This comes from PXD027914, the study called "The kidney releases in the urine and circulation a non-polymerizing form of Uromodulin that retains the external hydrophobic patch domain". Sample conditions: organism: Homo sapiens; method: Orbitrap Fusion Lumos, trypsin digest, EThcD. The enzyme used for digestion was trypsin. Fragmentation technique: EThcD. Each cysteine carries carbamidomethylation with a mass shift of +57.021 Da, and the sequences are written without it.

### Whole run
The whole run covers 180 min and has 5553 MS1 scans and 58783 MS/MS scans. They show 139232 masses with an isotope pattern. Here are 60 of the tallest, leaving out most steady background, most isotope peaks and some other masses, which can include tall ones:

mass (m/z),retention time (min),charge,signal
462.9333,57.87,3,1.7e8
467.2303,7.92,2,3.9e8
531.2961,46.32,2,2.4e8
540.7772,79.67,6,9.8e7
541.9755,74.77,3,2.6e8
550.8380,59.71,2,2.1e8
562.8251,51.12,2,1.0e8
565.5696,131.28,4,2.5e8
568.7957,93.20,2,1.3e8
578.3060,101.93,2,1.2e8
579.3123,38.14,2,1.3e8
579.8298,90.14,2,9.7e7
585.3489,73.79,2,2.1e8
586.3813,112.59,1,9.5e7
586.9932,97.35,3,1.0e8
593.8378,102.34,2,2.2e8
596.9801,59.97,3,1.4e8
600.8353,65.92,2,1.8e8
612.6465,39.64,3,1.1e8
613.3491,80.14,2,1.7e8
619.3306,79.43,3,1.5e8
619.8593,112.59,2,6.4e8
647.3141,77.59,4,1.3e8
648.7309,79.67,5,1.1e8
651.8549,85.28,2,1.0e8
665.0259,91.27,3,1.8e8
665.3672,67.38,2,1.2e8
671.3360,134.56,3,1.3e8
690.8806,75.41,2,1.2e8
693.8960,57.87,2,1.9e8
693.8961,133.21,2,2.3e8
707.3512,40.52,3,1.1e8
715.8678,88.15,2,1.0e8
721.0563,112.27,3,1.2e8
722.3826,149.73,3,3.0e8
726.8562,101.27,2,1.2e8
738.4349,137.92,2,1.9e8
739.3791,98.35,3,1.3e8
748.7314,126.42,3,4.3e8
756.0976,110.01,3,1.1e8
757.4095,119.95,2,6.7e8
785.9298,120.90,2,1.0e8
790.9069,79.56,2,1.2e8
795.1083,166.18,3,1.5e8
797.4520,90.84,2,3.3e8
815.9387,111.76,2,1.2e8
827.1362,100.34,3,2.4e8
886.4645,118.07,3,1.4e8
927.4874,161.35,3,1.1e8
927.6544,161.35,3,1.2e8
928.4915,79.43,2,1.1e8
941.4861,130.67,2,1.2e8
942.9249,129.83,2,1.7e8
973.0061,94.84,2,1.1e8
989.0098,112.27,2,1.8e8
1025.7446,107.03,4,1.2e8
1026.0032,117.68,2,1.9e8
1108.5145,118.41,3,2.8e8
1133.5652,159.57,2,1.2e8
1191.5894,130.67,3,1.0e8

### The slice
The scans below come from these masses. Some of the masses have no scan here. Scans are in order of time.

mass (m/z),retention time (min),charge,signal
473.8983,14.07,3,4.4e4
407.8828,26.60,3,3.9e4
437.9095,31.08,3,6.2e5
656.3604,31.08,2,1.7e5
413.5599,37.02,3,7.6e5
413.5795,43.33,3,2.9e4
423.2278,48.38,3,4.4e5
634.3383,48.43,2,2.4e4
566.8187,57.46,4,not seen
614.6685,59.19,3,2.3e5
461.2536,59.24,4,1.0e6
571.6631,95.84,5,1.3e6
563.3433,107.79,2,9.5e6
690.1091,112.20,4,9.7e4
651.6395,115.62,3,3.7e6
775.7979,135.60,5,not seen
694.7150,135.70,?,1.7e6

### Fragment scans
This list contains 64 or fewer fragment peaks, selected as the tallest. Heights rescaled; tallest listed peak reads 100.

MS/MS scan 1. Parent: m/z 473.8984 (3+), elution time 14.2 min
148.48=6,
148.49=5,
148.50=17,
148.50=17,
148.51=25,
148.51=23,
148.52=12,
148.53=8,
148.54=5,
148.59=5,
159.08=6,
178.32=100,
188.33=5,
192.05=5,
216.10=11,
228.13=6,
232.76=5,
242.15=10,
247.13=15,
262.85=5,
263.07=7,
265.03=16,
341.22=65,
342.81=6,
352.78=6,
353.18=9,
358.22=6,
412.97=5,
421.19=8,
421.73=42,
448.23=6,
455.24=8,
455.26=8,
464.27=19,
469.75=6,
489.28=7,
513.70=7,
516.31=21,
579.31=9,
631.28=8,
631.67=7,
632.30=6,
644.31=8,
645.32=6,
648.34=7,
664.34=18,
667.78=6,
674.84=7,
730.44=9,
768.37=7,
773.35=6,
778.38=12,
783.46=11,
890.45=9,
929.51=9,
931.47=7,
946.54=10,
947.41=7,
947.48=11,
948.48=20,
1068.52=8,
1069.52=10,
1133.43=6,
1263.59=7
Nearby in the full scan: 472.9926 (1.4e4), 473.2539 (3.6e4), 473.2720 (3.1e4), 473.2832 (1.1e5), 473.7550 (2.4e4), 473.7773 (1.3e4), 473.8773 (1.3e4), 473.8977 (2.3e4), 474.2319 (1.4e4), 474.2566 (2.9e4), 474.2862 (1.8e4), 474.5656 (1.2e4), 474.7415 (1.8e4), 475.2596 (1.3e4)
Plausible peptides:
* DM(+15.99)GVVIEGPHHGR, 0.90
Ion assignments: b2 = 263.07, z3 = 353.18, y11(2+) = 579.31, z6 = 644.31, z6+1 = 645.32, c6 = 648.34, z7 = 773.35, c9 = 931.47, c10 = 1068.52, c10 isotope = 1069.52

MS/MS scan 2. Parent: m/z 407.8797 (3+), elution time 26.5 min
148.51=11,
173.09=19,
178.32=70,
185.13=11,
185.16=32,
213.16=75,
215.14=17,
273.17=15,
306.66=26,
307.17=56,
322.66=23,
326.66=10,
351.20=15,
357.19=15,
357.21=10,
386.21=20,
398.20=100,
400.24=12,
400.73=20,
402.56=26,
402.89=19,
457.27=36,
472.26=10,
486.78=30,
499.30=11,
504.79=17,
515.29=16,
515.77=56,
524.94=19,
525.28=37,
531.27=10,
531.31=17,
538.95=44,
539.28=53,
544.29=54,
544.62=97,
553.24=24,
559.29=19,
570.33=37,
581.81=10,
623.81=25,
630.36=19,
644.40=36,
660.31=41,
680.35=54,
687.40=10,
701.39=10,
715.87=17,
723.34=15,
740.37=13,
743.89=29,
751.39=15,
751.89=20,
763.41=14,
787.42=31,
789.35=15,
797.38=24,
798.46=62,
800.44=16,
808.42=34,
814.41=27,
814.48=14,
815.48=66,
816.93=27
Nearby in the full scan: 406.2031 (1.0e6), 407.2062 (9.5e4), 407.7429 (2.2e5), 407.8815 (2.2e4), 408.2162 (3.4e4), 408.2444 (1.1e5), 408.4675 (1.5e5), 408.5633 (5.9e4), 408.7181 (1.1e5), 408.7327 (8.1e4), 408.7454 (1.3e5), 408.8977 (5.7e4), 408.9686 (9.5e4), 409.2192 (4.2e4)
Plausible peptides:
* FDDRVINGASK, 0.50
* another sequence or form, 0.50
Ion assignments: y4-17(2+) = 173.09, z9(2+) = 472.26, c6 = 763.41

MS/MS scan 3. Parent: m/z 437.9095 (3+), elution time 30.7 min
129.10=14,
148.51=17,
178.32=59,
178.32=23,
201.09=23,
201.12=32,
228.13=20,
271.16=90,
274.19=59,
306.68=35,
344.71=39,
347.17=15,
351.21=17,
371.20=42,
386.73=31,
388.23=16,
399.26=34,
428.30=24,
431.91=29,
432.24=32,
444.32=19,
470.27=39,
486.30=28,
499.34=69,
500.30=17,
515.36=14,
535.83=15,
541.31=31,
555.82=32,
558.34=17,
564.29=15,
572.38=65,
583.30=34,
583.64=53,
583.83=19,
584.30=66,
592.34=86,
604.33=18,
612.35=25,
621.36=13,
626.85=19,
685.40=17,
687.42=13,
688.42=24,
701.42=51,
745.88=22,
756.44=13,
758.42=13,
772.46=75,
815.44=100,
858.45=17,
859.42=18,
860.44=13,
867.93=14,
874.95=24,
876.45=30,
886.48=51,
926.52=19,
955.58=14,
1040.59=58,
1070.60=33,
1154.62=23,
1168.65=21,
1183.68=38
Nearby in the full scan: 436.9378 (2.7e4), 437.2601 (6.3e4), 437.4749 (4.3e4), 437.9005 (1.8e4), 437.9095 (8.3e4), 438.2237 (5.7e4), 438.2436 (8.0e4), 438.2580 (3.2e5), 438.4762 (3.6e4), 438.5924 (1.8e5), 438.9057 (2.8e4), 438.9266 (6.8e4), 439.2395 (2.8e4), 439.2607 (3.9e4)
Plausible peptides:
* NSQRPVNLDLR, 0.90
Ion assignments: y5-18(2+) = 306.68, c3 = 347.17, precursor-18(3+) = 431.91, precursor-17(3+) = 432.24, z4 = 500.30, y9(2+) = 555.82, b5 = 583.30, y5-18 = 612.35, c8 = 926.52, c10 = 1154.62
Another precursor seems to contribute: KAGNVAAEGAIAIK (3+, m/z 438.26): y4 = 444.32, b5 = 470.27, y5 = 515.36, b6 = 541.31, y6 = 572.38, y7 = 701.42, y8 = 772.46

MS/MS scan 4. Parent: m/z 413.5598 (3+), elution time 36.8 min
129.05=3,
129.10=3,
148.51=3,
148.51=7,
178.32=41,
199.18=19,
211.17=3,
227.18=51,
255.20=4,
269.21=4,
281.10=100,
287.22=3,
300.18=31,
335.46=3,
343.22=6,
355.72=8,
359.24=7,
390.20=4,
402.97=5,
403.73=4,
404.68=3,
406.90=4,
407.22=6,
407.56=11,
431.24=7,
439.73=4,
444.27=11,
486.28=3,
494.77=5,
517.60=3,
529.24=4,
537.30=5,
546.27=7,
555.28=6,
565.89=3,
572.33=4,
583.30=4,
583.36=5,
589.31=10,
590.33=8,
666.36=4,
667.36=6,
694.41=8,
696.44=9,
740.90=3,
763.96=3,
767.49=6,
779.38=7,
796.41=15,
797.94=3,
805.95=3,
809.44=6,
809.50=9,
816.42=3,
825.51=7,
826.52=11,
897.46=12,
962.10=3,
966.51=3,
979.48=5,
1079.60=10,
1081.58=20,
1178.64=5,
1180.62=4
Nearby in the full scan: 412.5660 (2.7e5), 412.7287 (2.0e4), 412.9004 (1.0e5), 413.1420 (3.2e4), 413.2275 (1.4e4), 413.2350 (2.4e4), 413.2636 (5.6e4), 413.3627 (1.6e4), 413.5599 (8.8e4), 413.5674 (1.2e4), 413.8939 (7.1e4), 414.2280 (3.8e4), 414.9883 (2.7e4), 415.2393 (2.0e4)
Plausible peptides:
* LHYDLHTAIR, 0.99
Ion assignments: z3 = 343.22, y6(2+) = 355.72, y3 = 359.24, b6(2+) = 390.20, precursor-18(3+) = 407.56, c3 = 431.24, z4 = 444.27, y8(2+) = 494.77, b4 = 529.24, c4 = 546.27, z9(2+) = 555.28, z6 = 694.41, b6 = 779.38, c6 = 796.41, z7 = 809.44, c7 = 897.46, c9 = 1081.58

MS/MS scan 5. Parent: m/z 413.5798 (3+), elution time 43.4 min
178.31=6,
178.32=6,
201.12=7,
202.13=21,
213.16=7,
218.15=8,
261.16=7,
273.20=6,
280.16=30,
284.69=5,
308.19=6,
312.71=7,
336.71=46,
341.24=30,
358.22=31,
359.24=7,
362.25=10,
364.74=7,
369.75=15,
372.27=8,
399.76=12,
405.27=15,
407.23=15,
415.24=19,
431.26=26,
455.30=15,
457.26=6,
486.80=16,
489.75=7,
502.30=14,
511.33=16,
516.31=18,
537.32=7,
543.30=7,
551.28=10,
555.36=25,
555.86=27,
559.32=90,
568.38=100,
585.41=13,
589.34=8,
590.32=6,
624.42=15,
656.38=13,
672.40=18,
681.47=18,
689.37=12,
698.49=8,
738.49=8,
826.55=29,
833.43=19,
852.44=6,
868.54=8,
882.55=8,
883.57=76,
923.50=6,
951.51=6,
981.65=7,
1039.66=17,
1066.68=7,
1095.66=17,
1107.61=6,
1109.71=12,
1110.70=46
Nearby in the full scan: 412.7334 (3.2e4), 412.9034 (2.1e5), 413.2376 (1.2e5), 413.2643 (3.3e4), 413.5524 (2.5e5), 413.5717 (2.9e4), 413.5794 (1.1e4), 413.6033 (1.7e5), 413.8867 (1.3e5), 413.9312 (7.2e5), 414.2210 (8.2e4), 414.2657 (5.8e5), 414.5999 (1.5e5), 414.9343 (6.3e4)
Plausible peptides: no reliable match
A peptide near this m/z would explain some peaks: KNVLIIGAGGVAK (3+, m/z 413.93): y2 = 218.15, y5 = 431.26, b4 = 455.30, y6 = 502.30, y7 = 559.32, b5 = 568.38, y8 = 672.40, b6 = 681.47, b7 = 738.49

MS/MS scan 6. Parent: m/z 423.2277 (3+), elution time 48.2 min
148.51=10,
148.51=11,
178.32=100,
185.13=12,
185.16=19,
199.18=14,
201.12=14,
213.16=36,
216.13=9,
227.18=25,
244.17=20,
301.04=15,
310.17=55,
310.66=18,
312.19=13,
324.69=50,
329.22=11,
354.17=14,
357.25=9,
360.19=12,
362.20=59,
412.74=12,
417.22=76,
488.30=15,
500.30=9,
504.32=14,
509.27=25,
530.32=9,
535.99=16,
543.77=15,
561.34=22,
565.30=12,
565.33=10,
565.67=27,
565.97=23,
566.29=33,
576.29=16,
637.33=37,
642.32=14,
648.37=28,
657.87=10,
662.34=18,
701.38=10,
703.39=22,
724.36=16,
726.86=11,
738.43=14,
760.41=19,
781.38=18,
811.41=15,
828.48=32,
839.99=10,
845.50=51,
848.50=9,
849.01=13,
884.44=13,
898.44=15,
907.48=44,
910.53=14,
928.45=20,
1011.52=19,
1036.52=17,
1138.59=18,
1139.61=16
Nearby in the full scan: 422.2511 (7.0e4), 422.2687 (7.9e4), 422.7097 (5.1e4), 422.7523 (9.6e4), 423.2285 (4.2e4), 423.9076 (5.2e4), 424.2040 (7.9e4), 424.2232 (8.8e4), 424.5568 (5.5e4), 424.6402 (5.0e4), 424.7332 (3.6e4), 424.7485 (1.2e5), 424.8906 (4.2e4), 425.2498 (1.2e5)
Plausible peptides:
* SKEFGASGFIPK, 0.99
Ion assignments: b2 = 216.13, y2 = 244.17, b6(2+) = 310.66, y6(2+) = 324.69, b7(2+) = 354.17, y3 = 357.25, c3 = 362.20, precursor-18(3+) = 417.22, z4 = 488.30, y4 = 504.32, c4 = 509.27, y5 = 561.34, c5 = 566.29, c6 = 637.33, y6 = 648.37, z7 = 703.39, c7 = 724.36, z8 = 760.41, c8 = 781.38, z9 = 907.48, c9 = 928.45, z10 = 1036.52, c11 = 1138.59

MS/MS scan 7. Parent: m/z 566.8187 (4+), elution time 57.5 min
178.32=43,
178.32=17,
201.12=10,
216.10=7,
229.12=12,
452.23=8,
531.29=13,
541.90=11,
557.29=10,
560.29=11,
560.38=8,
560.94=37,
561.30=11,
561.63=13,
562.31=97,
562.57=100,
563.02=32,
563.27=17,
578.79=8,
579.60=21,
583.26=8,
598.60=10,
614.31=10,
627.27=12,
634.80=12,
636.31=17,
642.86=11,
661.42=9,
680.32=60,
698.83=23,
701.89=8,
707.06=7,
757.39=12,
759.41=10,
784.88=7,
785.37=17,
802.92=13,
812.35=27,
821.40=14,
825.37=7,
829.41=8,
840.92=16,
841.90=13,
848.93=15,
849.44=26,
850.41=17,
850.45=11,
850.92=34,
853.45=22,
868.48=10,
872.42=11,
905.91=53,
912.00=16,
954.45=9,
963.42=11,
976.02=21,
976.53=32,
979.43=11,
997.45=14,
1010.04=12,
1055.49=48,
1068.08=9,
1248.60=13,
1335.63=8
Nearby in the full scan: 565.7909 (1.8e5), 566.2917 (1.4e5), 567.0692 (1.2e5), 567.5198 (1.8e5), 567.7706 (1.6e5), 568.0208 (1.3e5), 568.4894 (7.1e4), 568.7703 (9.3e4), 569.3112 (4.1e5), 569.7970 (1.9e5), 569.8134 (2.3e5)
Plausible peptides:
* TKTVITSDKAPAAIGTYSQAIK, 0.90
Ion assignments: c5 = 560.38, precursor-18(4+) = 562.31, precursor-17(4+) = 562.57, b13(2+) = 642.86, c6 = 661.42, z14(2+) = 701.89, z15(2+) = 759.41, z16(2+) = 802.92, y8-18 = 849.44, z17(2+) = 853.45, c17(2+) = 868.48, c18(2+) = 912.00, c19(2+) = 976.02, c19(2+) isotope = 976.53, z20(2+) = 1010.04, c21(2+) = 1068.08

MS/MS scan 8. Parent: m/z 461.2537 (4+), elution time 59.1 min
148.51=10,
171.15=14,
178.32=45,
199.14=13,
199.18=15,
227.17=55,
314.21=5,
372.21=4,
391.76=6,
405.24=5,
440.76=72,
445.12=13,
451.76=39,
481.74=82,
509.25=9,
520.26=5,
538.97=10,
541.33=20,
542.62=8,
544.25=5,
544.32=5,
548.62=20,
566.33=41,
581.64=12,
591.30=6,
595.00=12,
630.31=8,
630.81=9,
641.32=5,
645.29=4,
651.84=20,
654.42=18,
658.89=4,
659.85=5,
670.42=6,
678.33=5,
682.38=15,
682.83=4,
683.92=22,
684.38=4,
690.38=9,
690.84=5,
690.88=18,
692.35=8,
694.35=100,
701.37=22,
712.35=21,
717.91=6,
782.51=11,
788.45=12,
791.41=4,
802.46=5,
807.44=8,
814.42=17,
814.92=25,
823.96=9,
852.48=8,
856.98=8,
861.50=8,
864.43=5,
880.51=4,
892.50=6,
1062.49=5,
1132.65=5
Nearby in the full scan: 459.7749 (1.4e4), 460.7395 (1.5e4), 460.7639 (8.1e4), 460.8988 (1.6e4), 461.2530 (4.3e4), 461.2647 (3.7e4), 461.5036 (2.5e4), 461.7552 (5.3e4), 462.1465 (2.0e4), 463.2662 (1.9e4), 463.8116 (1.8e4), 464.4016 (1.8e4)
Plausible peptides:
* VVEPVLKDPHAIYPAGH, 0.99
Ion assignments: a2 = 171.15, b2 = 199.14, b10(3+) = 372.21, c7(2+) = 391.76, b8(2+) = 440.76, y9(2+) = 481.74, c5 = 541.33, y5 = 544.25, y15(3+) = 548.62, c10(2+) = 566.33, y16(3+) = 581.64, z6 = 641.32, z12(2+) = 651.84, c6 = 654.42, y12(2+) = 659.85, z13(2+) = 701.37, z7 = 712.35, c7 = 782.51, c14(2+) = 788.45, z15(2+) = 814.42, z15(2+) isotope = 814.92, c15(2+) = 823.96, c16(2+) = 852.48, b8 = 880.51, z10+1 = 1062.49

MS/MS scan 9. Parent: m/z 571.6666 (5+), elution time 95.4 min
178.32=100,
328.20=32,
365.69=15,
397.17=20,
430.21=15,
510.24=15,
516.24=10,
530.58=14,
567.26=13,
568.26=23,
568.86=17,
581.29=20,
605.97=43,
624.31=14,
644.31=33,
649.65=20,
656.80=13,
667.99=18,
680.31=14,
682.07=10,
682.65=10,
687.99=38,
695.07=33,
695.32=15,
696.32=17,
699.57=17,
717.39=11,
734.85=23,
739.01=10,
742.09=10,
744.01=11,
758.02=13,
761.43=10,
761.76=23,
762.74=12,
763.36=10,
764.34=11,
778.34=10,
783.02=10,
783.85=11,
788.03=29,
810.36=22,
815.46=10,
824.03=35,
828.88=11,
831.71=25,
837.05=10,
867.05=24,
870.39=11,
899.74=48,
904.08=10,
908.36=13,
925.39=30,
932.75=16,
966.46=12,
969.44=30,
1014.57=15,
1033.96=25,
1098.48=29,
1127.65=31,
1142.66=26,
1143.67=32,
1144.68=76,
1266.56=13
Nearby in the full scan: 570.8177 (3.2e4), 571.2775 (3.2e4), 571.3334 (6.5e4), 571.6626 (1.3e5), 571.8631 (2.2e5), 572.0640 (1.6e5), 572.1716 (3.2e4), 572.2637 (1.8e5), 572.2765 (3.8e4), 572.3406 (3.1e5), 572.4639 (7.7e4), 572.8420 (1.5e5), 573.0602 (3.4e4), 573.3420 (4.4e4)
Plausible peptides:
* MVDFGGWDMPLHYGSQVEEHHQVR, 0.90
Ion assignments: c4 = 510.24, z13(3+) = 530.58, c5 = 567.26, precursor-17(5+) = 568.26, y9(2+) = 581.29, y15(3+) = 605.97, z16(3+) = 644.31, y16(3+) = 649.65, z17(3+) = 682.65, y17(3+) = 687.99, y12(2+) = 734.85, c20(3+) = 778.34, c13(2+) = 783.85, y20(3+) = 788.03, c7 = 810.36, c21(3+) = 824.03, z21(3+) = 831.71, y21(3+) = 837.05, c23(3+) = 899.74, b8 = 908.36, c8 = 925.39, c17(2+) = 969.44, c18(2+) = 1033.96, c19(2+) = 1098.48, c11 = 1266.56

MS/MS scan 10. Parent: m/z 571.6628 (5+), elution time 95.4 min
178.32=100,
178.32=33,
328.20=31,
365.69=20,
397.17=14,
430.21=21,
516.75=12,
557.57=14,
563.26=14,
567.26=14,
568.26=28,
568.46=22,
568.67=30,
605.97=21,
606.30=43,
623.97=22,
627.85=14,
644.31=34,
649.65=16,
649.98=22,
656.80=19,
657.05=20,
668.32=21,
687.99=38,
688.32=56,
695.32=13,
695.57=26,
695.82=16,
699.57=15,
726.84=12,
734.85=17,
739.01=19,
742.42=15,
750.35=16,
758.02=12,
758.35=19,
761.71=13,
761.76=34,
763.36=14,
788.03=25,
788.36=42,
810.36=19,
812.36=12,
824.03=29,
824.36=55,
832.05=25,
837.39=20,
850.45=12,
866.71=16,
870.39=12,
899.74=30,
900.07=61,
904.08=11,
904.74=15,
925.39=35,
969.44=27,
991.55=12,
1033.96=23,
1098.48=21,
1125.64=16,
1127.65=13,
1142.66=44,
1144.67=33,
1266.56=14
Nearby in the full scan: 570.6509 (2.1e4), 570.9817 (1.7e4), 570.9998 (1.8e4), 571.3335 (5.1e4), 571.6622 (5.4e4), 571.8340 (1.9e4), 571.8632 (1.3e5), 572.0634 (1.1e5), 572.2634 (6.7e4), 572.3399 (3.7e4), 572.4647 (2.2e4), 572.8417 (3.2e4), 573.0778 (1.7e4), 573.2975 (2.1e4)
Same precursor as scan 9 and at about the same time. Recurring here: that scan's c21(3+), c23(3+), y12(2+), y15(3+), y16(3+), y17(3+), y20(3+) and z16(3+).
Plausible peptides:
* MVDFGGWDMPLHYGSQVEEHHQVR, 0.99
Ion assignments: c5 = 567.26, y15(3+) = 605.97, y15(3+) isotope = 606.30, z16(3+) = 644.31, y16(3+) = 649.65, y16(3+) isotope = 649.98, y17(3+) = 687.99, y17(3+) isotope = 688.32, z12(2+) = 726.84, y12(2+) = 734.85, y20(3+) = 788.03, y20(3+) isotope = 788.36, c7 = 810.36, c14(2+) = 812.36, c21(3+) = 824.03, c21(3+) isotope = 824.36, c22(3+) = 866.71, c23(3+) = 899.74, c23(3+) isotope = 900.07, c8 = 925.39, c17(2+) = 969.44, c18(2+) = 1033.96, c19(2+) = 1098.48, c11 = 1266.56

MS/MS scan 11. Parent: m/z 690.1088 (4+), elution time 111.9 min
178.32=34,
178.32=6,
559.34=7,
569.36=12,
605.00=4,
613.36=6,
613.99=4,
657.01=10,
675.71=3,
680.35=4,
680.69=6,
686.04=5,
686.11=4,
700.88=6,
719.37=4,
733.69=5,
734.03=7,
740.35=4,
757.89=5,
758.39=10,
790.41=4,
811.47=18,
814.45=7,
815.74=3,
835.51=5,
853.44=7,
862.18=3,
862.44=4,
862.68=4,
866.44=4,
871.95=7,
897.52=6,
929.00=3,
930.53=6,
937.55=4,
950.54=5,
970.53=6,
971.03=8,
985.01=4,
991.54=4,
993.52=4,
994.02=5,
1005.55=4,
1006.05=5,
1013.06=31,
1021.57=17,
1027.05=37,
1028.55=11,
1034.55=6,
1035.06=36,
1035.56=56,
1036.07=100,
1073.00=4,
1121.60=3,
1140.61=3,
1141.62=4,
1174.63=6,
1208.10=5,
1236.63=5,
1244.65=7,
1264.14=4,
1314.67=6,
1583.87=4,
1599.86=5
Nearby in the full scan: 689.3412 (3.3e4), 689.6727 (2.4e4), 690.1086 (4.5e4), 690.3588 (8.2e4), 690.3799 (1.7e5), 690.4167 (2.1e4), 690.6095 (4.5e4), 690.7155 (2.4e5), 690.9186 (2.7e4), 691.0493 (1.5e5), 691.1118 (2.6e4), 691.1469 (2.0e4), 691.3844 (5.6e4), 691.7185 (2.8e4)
Plausible peptides:
* SLLLLGEGHCFRDQVLEACPTLTK, 0.90
Ion assignments: y5 = 559.34, b18(3+) = 680.35, b18(3+) isotope = 680.69, c12(2+) = 700.88, y6 = 719.37, b19(3+) = 733.69, b19(3+) isotope = 734.03, z13(2+) = 757.89, c13(2+) = 758.39, y7 = 790.41, c15(2+) = 871.95, c9 = 937.55, z18(2+) = 1073.00, c11 = 1244.65, c22(2+) = 1264.14, c23(2+) = 1314.67

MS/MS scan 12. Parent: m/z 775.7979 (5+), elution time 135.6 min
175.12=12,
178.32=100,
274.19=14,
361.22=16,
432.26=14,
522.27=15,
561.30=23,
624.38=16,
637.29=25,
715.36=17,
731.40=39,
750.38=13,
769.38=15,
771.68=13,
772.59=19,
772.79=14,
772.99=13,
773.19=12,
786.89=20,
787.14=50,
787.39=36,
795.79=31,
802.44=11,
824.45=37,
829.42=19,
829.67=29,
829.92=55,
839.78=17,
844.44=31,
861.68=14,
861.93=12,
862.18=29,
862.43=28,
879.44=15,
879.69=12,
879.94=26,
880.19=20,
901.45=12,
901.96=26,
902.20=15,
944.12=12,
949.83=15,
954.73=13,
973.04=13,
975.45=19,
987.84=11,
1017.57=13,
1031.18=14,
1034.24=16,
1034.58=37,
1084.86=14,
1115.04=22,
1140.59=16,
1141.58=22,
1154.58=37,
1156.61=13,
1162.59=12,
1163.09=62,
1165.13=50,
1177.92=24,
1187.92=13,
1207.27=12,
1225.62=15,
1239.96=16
Plausible peptides:
* SVLHLGLPDVYVEHAKPAQMLAECGLDEAGIEASVR, 0.90
Ion assignments: y1 = 175.12, y2 = 274.19, y3 = 361.22, y4 = 432.26, y5 = 561.30, c6 = 624.38, y7 = 731.40, y8 = 802.44, c15(2+) = 824.45, c27(3+) = 987.84, z30(3+) = 1084.86, z21(2+) = 1115.04, c33(3+) = 1177.92, c35(3+) = 1239.96

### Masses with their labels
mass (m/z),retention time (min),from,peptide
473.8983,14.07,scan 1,DM(+15.99)GVVIEGPHHGR
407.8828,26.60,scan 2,FDDRVINGASK (uncertain)
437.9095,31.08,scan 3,NSQRPVNLDLR
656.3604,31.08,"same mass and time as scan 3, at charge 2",NSQRPVNLDLR
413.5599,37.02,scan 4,LHYDLHTAIR
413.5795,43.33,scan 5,unknown
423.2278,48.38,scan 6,SKEFGASGFIPK
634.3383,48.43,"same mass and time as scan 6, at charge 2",SKEFGASGFIPK
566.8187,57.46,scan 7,TKTVITSDKAPAAIGTYSQAIK
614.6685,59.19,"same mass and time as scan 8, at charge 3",VVEPVLKDPHAIYPAGH
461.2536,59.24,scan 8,VVEPVLKDPHAIYPAGH
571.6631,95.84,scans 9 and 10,MVDFGGWDMPLHYGSQVEEHHQVR
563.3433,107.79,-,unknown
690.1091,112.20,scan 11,SLLLLGEGHCFRDQVLEACPTLTK
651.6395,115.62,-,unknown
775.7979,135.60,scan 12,SVLHLGLPDVYVEHAKPAQMLAECGLDEAGIEASVR
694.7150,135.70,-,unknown